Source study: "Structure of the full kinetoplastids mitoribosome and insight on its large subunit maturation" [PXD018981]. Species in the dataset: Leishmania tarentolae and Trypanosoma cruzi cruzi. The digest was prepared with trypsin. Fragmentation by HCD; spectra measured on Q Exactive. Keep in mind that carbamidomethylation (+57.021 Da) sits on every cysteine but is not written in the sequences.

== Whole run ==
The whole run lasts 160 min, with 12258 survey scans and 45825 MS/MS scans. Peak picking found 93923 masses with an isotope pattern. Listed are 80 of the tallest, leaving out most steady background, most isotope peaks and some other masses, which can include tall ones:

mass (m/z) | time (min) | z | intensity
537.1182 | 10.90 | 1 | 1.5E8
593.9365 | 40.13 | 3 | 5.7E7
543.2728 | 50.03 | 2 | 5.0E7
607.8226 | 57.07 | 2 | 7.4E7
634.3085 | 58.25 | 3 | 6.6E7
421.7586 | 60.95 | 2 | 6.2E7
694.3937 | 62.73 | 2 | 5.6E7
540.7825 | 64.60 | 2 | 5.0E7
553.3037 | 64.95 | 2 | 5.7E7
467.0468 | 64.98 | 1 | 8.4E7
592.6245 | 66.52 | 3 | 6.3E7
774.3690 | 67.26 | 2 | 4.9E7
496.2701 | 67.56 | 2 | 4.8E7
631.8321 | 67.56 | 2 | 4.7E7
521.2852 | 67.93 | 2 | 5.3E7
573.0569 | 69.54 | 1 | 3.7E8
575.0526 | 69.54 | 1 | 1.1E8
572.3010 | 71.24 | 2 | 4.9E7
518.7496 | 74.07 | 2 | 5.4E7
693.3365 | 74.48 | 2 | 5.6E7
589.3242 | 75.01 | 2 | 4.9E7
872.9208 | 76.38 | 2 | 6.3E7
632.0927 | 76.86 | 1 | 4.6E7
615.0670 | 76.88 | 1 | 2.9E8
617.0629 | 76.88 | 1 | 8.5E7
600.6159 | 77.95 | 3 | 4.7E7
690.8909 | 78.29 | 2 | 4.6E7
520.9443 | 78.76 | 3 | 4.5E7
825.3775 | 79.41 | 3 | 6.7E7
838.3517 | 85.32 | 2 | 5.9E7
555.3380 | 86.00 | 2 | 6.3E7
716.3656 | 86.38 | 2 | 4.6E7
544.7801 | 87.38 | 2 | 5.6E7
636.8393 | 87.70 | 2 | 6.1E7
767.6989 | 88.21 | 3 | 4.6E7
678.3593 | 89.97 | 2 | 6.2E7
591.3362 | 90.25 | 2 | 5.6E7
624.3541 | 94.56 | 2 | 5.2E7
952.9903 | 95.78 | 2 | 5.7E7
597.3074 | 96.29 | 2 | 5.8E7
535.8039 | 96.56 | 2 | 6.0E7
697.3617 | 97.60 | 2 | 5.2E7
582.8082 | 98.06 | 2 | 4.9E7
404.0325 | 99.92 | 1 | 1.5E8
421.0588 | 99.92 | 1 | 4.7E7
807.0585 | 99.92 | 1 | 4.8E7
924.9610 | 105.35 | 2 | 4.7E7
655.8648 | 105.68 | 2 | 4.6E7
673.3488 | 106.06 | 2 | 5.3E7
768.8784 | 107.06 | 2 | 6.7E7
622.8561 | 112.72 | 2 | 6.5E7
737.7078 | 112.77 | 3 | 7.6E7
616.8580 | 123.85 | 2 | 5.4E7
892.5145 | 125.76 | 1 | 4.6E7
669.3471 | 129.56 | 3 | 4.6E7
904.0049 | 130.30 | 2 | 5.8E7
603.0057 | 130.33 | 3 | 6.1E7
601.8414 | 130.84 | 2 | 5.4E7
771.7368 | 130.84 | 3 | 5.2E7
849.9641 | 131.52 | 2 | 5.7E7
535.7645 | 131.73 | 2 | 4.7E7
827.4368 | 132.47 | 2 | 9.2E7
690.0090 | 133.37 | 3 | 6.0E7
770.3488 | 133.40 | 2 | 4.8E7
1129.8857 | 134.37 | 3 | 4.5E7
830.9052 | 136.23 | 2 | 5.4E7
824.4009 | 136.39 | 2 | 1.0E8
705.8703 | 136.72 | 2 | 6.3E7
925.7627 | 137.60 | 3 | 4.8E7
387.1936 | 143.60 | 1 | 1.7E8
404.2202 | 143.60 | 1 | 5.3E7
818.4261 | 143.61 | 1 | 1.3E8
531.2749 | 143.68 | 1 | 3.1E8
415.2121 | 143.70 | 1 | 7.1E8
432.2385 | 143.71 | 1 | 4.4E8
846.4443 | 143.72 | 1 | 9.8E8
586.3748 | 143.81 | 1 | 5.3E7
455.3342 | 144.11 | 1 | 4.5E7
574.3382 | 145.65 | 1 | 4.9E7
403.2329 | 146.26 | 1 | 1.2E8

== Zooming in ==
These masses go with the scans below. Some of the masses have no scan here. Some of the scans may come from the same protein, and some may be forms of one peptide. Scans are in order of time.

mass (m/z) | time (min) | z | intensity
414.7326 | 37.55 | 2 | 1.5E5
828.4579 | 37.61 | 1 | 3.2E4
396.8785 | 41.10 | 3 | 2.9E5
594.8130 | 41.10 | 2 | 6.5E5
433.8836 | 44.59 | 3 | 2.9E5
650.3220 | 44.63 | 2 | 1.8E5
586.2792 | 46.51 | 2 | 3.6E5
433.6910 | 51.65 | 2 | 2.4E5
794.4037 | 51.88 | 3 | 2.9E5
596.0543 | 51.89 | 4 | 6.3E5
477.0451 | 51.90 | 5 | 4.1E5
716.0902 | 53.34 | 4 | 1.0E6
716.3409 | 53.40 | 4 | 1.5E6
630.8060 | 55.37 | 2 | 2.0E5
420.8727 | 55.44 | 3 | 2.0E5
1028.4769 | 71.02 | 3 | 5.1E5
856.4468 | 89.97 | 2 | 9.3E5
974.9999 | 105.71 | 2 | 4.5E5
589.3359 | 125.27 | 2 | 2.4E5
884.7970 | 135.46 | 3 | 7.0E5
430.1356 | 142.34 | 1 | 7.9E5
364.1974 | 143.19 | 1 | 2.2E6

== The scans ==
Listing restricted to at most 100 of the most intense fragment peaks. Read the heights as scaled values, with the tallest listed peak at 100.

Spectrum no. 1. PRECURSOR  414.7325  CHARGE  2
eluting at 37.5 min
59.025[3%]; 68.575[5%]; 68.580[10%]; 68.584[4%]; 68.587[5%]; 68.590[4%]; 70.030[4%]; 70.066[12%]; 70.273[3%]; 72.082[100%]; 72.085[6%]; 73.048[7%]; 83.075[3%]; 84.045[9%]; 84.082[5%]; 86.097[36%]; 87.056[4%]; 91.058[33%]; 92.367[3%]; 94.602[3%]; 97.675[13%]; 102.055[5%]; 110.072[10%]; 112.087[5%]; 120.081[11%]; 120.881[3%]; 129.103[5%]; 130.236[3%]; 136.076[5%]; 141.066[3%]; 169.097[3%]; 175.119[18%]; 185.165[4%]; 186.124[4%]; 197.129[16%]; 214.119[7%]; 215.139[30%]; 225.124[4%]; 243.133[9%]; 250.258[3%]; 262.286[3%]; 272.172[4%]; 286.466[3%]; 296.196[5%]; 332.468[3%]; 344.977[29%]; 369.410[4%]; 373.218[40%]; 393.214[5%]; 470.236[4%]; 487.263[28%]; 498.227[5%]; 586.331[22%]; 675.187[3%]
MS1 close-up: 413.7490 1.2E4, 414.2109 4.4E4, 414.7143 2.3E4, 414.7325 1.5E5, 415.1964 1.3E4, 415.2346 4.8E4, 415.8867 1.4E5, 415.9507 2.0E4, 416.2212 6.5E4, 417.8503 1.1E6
Assignment: ELVNTPR 0.98
Source protein: Uncharacterized protein (C4B63_112g45, A0A2V2UR79, Trypanosoma cruzi)
What each peak is:
72.08 → immonium V
373.22 → y3
86.10 → immonium L/I
215.14 → a2
487.26 → y4
586.33 → y5
175.12 → y1
70.07 → immonium P
84.05 → immonium E-H2O
243.13 → b2
214.12 → int(VN)
102.06 → a1
112.09 → immonium R-NH3
470.24 → y4-NH3
225.12 → b2-H2O
186.12 → int(VN-CO)
272.17 → y2
87.06 → immonium N

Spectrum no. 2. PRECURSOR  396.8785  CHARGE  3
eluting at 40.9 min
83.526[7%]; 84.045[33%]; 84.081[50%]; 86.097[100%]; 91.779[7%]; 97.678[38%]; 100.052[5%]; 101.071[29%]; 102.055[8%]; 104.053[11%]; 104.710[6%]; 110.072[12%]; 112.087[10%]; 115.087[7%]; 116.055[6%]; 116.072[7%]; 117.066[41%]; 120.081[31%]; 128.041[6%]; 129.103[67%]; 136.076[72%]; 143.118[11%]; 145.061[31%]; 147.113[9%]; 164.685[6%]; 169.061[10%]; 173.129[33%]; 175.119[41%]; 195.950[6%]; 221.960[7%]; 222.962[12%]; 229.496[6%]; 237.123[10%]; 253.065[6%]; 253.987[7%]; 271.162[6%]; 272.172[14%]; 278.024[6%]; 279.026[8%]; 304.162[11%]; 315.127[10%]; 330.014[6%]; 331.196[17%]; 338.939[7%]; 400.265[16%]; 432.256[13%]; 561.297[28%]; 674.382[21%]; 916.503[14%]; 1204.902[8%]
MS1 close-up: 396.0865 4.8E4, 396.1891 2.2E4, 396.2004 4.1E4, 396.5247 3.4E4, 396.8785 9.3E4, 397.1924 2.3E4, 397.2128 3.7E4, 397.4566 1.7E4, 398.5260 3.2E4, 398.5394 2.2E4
Assignment: SGQELLEKER 0.99
Source protein: Mitochondrial RNA binding complex 1 subunit (LtaPh_3106500, A0A640KPT8)
What each peak is:
86.10 → immonium L/I
84.08 → immonium K-NH3
175.12 → y1
117.07 → a2
84.05 → immonium E-H2O
145.06 → b2
101.07 → immonium Q
561.30 → y4
674.38 → y5
916.50 → y7
432.26 → y3
304.16 → y2
315.13 → int(GQE)
112.09 → immonium R-NH3
102.06 → immonium E

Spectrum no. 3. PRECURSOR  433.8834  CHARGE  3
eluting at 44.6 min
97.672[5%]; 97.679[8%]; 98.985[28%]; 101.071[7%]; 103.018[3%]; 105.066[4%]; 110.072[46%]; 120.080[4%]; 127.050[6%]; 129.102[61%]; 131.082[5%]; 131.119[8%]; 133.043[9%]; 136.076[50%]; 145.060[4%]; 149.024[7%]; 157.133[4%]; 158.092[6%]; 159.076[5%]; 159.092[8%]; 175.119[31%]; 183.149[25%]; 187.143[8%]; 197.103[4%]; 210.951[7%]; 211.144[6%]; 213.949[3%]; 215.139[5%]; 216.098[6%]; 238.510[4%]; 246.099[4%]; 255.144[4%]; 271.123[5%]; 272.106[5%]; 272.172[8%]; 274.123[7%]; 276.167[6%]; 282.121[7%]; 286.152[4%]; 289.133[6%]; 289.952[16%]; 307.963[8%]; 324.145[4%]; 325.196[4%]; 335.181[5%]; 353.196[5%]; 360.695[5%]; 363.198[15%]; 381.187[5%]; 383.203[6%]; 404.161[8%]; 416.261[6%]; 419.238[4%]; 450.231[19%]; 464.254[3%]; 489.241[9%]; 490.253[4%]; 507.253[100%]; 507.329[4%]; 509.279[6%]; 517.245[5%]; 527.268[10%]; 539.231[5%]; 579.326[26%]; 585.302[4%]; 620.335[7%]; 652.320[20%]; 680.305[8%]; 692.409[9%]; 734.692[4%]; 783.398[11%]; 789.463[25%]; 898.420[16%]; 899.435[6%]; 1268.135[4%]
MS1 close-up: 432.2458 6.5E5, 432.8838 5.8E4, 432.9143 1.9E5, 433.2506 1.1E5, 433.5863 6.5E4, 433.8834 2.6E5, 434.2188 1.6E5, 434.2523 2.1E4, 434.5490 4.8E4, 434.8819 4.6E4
Assignment: ICKDYLGSSTR 0.99
Source protein: Mitochondrial RNA binding complex 1 subunit (LtaPh_3106500, A0A640KPT8)
What each peak is:
507.25 → y5
136.08 → immonium Y
175.12 → y1
450.23 → y4
898.42 → y8
363.20 → y3
783.40 → y7
133.04 → immonium C(cam)
489.24 → y5-H2O
680.31 → b5
404.16 → int(CKD)
620.34 → y6
274.12 → b2
158.09 → y1-NH3
276.17 → y2
383.20 → y7-H2O²⁺
517.25 → b4

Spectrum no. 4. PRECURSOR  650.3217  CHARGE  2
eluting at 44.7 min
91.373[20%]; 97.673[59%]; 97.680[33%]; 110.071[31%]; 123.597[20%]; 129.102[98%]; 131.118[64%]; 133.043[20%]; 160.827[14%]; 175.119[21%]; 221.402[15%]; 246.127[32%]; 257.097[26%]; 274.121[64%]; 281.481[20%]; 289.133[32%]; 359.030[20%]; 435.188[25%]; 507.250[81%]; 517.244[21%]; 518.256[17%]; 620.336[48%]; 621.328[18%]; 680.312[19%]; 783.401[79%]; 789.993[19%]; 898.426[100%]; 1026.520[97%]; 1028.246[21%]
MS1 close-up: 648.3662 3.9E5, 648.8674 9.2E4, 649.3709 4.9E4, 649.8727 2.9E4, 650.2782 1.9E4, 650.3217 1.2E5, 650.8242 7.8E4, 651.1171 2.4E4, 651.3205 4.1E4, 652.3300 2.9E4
Same neutral mass as scan 3, in a different charge state and at about the same time. Recurring here: scan 3's b2, b4, b5, y1, y5, y6, y7 and y8.
Assignment: ICKDYLGSSTR 0.99
Source protein: Mitochondrial RNA binding complex 1 subunit (LtaPh_3106500, A0A640KPT8)
What each peak is:
898.43 → y8
1026.52 → y9
507.25 → y5
783.40 → y7
274.12 → b2
620.34 → y6
289.13 → int(CK)
246.13 → a2
175.12 → y1
517.24 → b4
133.04 → immonium C(cam)
680.31 → b5

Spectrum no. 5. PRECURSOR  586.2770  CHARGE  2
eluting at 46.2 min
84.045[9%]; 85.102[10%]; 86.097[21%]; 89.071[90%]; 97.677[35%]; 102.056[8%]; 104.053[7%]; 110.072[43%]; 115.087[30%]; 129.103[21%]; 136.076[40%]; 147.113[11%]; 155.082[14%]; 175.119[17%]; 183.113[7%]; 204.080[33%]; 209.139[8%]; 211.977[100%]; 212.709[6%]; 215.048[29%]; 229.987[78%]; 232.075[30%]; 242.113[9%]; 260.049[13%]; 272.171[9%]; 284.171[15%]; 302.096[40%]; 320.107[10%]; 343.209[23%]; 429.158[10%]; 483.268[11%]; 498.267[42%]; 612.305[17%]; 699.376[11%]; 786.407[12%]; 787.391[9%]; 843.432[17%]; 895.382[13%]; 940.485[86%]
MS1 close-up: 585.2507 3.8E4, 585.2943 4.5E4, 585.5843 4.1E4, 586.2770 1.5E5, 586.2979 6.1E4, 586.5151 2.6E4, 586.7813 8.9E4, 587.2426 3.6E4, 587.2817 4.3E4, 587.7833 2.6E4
Assignment: ACPGSLQDAPR 0.90
Source protein: Mitochondrial RNA binding complex 1 subunit (LtaPh_3106500, A0A640KPT8)
What each peak is:
940.49 → y9
204.08 → a2
232.08 → b2
343.21 → y3
86.10 → immonium L/I
175.12 → y1
843.43 → y8
786.41 → y7
699.38 → y6
84.05 → immonium Q-NH3
272.17 → y2
242.11 → int(PGS)

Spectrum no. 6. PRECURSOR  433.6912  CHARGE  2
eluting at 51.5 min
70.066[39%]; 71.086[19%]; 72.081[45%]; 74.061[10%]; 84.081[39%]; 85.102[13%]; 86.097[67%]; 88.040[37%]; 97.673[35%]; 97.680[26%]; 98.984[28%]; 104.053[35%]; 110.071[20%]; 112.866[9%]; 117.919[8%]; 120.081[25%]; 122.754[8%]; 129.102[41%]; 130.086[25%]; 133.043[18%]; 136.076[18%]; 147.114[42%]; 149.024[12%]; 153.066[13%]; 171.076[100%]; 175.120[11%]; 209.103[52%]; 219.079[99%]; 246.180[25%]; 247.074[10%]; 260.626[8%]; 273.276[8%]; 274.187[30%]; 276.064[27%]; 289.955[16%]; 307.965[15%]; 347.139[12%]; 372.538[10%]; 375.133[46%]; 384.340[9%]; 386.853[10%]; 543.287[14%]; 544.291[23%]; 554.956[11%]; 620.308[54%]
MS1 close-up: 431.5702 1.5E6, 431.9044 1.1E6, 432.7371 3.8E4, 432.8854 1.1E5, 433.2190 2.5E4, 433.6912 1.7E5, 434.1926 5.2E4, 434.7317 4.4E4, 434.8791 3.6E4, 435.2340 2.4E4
Assignment: no reliable match

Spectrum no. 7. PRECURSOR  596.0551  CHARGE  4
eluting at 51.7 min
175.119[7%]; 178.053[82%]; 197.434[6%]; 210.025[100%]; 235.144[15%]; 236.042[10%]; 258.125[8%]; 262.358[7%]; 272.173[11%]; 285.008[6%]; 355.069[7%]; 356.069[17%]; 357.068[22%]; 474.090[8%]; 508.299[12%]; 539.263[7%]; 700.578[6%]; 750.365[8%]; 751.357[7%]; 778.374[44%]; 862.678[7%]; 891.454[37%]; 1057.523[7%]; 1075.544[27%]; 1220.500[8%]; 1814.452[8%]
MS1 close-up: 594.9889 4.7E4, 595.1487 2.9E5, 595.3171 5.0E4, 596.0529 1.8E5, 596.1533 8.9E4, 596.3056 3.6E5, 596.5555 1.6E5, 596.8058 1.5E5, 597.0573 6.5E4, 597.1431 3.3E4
Assignment: VYTREELPSHTADQSAAPRPR 0.90
Source protein: Mitochondrial RNA binding complex 1 subunit (LtaPh_3106500, A0A640KPT8)
What each peak is:
778.37 → b6
891.45 → b7
1075.54 → b9
235.14 → a2
508.30 → y4-NH3
272.17 → y2
750.37 → b13²⁺
1057.52 → b9-H2O
175.12 → y1

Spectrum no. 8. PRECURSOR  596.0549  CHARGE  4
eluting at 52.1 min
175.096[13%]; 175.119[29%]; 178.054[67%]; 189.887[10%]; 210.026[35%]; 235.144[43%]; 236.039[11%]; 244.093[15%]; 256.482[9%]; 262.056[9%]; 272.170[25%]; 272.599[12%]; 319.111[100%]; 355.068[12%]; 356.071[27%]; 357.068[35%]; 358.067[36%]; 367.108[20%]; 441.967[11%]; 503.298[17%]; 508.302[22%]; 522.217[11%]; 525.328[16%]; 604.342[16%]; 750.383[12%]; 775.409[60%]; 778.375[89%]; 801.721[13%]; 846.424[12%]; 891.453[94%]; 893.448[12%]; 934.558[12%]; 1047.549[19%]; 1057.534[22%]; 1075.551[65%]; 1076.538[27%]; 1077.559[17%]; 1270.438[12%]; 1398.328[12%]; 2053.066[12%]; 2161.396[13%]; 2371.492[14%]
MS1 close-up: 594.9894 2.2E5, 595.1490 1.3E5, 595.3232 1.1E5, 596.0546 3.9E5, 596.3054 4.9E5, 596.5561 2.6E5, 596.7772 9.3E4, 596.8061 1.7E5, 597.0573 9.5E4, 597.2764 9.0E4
The same precursor as scan 7 and at about the same time. Shared peaks include scan 7's b6, b7, b9, y1 and y2.
Assignment: VYTREELPSHTADQSAAPRPR 0.90
Source protein: Mitochondrial RNA binding complex 1 subunit (LtaPh_3106500, A0A640KPT8)
What each peak is:
891.45 → b7
778.38 → b6
1075.55 → b9
235.14 → a2
175.12 → y1
272.17 → y2
1057.53 → b9-H2O
508.30 → y4-NH3
1047.55 → a9
525.33 → y4
750.38 → a6

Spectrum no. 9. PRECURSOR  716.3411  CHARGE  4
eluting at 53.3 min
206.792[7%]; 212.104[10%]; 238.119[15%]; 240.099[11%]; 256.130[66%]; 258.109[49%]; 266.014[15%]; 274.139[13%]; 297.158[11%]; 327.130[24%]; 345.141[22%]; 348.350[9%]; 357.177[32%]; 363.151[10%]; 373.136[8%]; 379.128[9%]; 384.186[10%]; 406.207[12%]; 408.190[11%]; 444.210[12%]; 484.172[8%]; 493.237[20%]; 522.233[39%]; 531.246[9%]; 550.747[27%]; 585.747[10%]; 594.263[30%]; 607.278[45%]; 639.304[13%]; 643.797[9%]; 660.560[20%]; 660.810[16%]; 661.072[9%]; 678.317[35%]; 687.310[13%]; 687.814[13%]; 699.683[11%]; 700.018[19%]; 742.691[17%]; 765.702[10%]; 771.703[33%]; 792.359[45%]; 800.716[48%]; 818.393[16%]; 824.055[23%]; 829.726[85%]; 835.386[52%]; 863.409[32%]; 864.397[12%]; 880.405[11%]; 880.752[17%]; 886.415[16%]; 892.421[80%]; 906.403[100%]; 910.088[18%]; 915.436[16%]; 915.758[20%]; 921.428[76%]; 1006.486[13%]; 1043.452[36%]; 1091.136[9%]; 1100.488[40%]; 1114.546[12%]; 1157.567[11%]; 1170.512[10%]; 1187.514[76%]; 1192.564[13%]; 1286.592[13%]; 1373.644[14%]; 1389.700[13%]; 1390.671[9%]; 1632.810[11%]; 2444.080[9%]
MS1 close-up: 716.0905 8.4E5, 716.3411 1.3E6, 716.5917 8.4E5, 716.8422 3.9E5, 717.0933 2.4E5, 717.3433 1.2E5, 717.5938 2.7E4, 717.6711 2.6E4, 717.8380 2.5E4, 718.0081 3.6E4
Assignment: VSSTSSSEASRLPGAASVSGHNNANSSGSR via the M+1 peak 0.99
Source protein: Uncharacterized protein (LtaPh_2009600, A0A640KKF8)
What each peak is:
906.40 → y9
829.73 → y26³⁺
892.42 → y28³⁺
1187.51 → y12
921.43 → y29³⁺
256.13 → b3-H2O
835.39 → y18²⁺
800.72 → y25³⁺
792.36 → y8
607.28 → y6
1100.49 → y11
522.23 → y10²⁺
1043.45 → y10
678.32 → y7
771.70 → y24³⁺
863.41 → y27³⁺
357.18 → b4-H2O
594.26 → y12²⁺
550.75 → y11²⁺
493.24 → y5
700.02 → y22³⁺ 13C
742.69 → y23³⁺
238.12 → y5-H2O²⁺
687.81 → y14²⁺ 13C
687.31 → y14²⁺
1192.56 → b12
274.14 → b3
1286.59 → y13
444.21 → b5-H2O
406.21 → y4
297.16 → int(PGAA)
699.68 → y22³⁺
585.75 → y12-NH3²⁺
363.15 → int(SSTS)
384.19 → int(PGAAS)
643.80 → y13²⁺
531.25 → b6-H2O

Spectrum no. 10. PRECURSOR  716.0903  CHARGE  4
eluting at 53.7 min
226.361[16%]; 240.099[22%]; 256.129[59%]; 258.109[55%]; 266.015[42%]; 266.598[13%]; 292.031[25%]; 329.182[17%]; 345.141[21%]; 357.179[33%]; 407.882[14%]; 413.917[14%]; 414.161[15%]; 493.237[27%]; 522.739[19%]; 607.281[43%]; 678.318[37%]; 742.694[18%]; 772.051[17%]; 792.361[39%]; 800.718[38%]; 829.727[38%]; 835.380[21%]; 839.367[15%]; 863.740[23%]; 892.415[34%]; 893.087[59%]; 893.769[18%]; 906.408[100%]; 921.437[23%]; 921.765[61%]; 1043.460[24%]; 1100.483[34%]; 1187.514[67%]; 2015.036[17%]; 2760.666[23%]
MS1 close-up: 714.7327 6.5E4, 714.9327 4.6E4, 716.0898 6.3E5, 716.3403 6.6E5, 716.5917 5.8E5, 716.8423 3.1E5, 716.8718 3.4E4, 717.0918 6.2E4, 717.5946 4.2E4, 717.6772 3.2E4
Assignment: VSSTSSSEASRLPGAASVSGHNNANSSGSR 0.90
Source protein: Uncharacterized protein (LtaPh_2009600, A0A640KKF8)
What each peak is:
906.41 → y9
1187.51 → y12
921.77 → y29³⁺ 13C
256.13 → b3-H2O
607.28 → y6
792.36 → y8
829.73 → y26³⁺
800.72 → y25³⁺
678.32 → y7
892.42 → y28³⁺
1100.48 → y11
357.18 → b4-H2O
493.24 → y5
1043.46 → y10
921.44 → y29³⁺
835.38 → y18²⁺
742.69 → y23³⁺
329.18 → int(AASV)

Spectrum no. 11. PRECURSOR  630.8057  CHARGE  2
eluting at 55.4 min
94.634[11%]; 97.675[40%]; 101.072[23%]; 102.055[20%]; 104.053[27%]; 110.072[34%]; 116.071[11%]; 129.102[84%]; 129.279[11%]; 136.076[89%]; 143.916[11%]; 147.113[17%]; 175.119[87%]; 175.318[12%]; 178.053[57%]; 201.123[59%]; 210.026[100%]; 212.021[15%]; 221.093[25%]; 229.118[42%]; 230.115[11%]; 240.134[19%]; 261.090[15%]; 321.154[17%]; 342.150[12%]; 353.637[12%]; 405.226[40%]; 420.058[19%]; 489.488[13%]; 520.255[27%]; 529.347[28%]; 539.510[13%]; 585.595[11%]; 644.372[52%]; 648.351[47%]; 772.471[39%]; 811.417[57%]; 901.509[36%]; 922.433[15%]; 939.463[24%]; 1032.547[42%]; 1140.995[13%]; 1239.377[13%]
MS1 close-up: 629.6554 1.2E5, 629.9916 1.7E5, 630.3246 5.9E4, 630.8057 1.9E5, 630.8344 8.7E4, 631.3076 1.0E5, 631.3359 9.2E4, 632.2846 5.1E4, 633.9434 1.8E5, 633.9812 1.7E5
Assignment: YGTQYKDMVR 0.99
Source protein: Mitochondrial RNA binding complex 1 subunit (LtaPh_3106500, A0A640KPT8)
What each peak is:
136.08 → immonium Y
175.12 → y1
811.42 → y6
648.35 → y5
405.23 → y3
520.26 → y4
104.05 → immonium M
221.09 → b2
939.46 → y7
101.07 → immonium Q
Apparently also in the isolation window: EVMEKDAALVR (2+), giving b2 229.12, y5 529.35, y6 644.37, y7 772.47, y8 901.51, y9 1032.55

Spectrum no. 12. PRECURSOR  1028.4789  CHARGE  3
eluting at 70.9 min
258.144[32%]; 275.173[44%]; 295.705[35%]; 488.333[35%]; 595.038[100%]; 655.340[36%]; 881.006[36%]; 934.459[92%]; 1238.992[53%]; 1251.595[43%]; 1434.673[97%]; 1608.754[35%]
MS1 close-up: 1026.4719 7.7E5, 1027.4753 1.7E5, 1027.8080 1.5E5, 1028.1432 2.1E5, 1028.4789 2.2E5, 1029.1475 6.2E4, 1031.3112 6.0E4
Assignment: KPSAAAEESNTNTATSSPSGCVACTDLVQK via the M+2 peak 0.60
Source protein: Mitochondrial RNA binding complex 1 subunit (LtaPh_3106500, A0A640KPT8), if the peptide is right
What each peak is:
1434.67 → y13
934.46 → y8
275.17 → y2
655.34 → b7
1608.75 → y15
258.14 → y2-NH3

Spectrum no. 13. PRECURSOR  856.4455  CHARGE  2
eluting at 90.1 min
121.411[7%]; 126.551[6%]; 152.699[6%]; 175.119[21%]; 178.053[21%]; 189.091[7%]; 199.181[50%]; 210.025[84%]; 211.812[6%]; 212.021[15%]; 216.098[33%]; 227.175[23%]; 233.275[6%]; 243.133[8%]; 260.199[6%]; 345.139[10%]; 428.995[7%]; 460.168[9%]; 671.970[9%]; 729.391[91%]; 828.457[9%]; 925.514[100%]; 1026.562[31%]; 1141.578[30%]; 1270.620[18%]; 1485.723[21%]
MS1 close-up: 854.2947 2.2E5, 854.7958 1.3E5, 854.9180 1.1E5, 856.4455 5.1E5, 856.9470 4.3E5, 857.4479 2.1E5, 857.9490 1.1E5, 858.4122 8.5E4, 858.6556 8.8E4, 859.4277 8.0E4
Assignment: LISQEDTPVPTQLDR 0.99
Source protein: Mitochondrial RNA binding complex 1 subunit (LtaPh_3106500, A0A640KPT8)
What each peak is:
925.51 → y8
729.39 → y6
199.18 → a2
216.10 → int(SQ)
1026.56 → y9
1141.58 → y10
227.18 → b2
1485.72 → y13
175.12 → y1
1270.62 → y11
345.14 → int(SQE)
828.46 → y7
460.17 → int(SQED)

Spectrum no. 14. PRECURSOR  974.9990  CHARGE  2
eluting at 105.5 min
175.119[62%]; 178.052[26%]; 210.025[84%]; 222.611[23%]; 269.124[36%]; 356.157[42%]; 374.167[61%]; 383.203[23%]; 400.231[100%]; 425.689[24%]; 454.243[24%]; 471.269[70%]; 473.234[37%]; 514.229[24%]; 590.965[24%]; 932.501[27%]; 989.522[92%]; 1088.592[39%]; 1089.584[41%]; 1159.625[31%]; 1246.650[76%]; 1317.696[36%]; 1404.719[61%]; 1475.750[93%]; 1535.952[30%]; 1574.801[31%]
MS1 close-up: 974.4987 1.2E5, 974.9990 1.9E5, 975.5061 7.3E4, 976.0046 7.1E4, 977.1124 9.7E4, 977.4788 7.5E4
Assignment: SSAGAVASASAVGSAFGVAPQR via the M+1 peak 0.99
Source protein: Mitochondrial RNA binding complex 1 subunit (LtaPh_3106500, A0A640KPT8)
What each peak is:
400.23 → y3
1475.75 → y16
989.52 → y10
1246.65 → y13
471.27 → y4
175.12 → y1
1404.72 → y15
374.17 → b5
356.16 → b5-H2O
1088.59 → y11
473.23 → b6
1317.70 → y14
1574.80 → y17
1159.63 → y12
932.50 → y9
454.24 → y4-NH3
383.20 → y3-NH3

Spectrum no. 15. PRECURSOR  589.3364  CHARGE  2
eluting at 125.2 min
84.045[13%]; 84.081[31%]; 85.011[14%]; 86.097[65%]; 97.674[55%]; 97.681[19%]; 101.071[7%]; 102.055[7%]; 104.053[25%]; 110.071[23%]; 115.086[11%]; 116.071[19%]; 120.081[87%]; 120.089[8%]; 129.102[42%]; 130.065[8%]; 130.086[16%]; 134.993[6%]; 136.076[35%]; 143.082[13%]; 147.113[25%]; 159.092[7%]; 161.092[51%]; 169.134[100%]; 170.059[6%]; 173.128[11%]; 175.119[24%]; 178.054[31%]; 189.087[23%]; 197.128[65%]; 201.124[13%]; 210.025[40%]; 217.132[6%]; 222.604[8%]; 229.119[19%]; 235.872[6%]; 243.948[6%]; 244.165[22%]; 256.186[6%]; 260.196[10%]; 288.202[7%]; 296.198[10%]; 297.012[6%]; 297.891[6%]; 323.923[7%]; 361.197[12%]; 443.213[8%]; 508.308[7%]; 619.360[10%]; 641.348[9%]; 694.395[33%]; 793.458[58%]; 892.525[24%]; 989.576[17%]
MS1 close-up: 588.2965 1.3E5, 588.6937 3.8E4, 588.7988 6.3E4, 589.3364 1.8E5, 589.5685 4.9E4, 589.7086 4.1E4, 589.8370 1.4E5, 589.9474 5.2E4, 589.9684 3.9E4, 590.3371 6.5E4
Assignment: TSPVVWTFIK 0.99
Source protein: Mitochondrial RNA binding complex 1 subunit (LtaPh_3106500, A0A640KPT8)
What each peak is:
120.08 → immonium F
86.10 → immonium L/I
793.46 → y6
161.09 → a2
129.10 → y1-H2O
694.40 → y5
84.08 → immonium K-NH3
147.11 → y1
892.53 → y7
189.09 → b2
989.58 → y8
130.09 → y1-NH3
296.20 → int(PVV)
260.20 → y2
159.09 → immonium W
508.31 → y4

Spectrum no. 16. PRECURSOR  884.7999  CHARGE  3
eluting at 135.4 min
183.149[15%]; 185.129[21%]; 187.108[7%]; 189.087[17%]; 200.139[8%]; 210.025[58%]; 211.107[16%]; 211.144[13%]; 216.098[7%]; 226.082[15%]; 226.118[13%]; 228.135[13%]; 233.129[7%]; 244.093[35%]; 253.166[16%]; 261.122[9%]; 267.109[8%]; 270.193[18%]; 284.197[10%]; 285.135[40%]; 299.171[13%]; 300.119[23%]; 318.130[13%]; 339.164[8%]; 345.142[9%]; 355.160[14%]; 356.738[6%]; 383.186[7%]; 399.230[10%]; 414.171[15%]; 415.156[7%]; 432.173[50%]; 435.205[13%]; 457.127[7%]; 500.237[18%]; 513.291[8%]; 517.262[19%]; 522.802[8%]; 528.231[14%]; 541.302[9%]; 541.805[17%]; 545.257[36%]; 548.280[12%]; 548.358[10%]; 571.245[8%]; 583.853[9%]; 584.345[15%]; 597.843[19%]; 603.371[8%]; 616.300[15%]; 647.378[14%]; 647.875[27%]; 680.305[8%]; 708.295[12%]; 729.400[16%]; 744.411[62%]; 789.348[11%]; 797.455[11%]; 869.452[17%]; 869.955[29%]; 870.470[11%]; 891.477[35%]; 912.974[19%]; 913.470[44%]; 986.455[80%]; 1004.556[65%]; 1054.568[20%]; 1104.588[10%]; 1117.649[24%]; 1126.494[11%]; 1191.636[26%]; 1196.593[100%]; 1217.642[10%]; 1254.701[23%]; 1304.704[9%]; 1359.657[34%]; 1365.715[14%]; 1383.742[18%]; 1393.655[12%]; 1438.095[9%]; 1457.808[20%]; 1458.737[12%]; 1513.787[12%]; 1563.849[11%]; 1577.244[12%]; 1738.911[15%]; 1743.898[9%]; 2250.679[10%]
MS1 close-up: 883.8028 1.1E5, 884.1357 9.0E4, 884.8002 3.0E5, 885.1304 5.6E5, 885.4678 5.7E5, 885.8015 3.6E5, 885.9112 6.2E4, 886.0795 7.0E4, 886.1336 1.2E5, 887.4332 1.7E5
Assignment: STENIALVSPQEEHILFPVLMER 0.99
Source protein: Mitochondrial RNA binding complex 1 subunit (LtaPh_3106500, A0A640KPT8)
What each peak is:
1004.56 → y8
744.41 → y6
432.17 → b4
545.26 → b5
891.48 → y7
869.96 → y14²⁺ 13C
1117.65 → y9
300.12 → b3-H2O
1254.70 → y10
1054.57 → y18²⁺
517.26 → a5
912.97 → y15²⁺
1383.74 → y11
869.45 → y14²⁺
189.09 → b2
616.30 → b6
528.23 → b5-NH3
355.16 → int(PQE)
1365.72 → y11-H2O
435.21 → y3
299.17 → int(NIA)
318.13 → b3
548.28 → y4
284.20 → int(ALV)
345.14 → int(TEN)
1743.90 → b16-H2O

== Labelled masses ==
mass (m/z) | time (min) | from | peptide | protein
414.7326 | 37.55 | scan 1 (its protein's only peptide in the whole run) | ELVNTPR | Uncharacterized protein (A0A2V2UR79) (rests on one peptide)
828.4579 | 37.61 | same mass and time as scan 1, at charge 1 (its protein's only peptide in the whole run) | ELVNTPR | Uncharacterized protein (A0A2V2UR79) (rests on one peptide)
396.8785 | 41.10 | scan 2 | SGQELLEKER | Mitochondrial RNA binding complex 1 subunit (A0A640KPT8)
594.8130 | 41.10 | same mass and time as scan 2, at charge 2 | SGQELLEKER | Mitochondrial RNA binding complex 1 subunit (A0A640KPT8)
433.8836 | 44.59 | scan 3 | ICKDYLGSSTR | Mitochondrial RNA binding complex 1 subunit (A0A640KPT8)
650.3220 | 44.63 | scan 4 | ICKDYLGSSTR | Mitochondrial RNA binding complex 1 subunit (A0A640KPT8)
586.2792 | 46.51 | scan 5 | ACPGSLQDAPR | Mitochondrial RNA binding complex 1 subunit (A0A640KPT8)
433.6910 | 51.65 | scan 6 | not assigned | -
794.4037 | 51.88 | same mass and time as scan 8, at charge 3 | VYTREELPSHTADQSAAPRPR | Mitochondrial RNA binding complex 1 subunit (A0A640KPT8)
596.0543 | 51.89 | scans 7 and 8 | VYTREELPSHTADQSAAPRPR | Mitochondrial RNA binding complex 1 subunit (A0A640KPT8)
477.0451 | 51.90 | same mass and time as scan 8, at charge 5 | VYTREELPSHTADQSAAPRPR | Mitochondrial RNA binding complex 1 subunit (A0A640KPT8)
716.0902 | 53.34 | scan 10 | VSSTSSSEASRLPGAASVSGHNNANSSGSR | Uncharacterized protein (A0A640KKF8)
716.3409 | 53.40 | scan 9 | VSSTSSSEASRLPGAASVSGHNNANSSGSR via the M+1 peak | Uncharacterized protein (A0A640KKF8)
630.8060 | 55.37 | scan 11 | YGTQYKDMVR | Mitochondrial RNA binding complex 1 subunit (A0A640KPT8)
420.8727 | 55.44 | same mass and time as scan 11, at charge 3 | YGTQYKDMVR | Mitochondrial RNA binding complex 1 subunit (A0A640KPT8)
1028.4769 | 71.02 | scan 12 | KPSAAAEESNTNTATSSPSGCVACTDLVQK via the M+2 peak (uncertain) | Mitochondrial RNA binding complex 1 subunit (A0A640KPT8), if the peptide is right
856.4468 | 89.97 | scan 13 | LISQEDTPVPTQLDR | Mitochondrial RNA binding complex 1 subunit (A0A640KPT8)
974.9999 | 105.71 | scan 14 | SSAGAVASASAVGSAFGVAPQR via the M+1 peak | Mitochondrial RNA binding complex 1 subunit (A0A640KPT8)
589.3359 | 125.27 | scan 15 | TSPVVWTFIK | Mitochondrial RNA binding complex 1 subunit (A0A640KPT8)
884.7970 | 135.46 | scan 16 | STENIALVSPQEEHILFPVLMER | Mitochondrial RNA binding complex 1 subunit (A0A640KPT8)
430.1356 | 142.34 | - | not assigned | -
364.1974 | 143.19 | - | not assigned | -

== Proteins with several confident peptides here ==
- Scans 2, 3, 4, 5, 7, 8, 11, 13, 14, 15 and 16: 9 peptides of Mitochondrial RNA binding complex 1 subunit (LtaPh_3106500, A0A640KPT8). These scans cover residues 259-281, 306-315, 341-362, 572-581, 677-691, 695-726, 907-917 and 975-984 of its 1015 residues. Scan 12 may belong here too.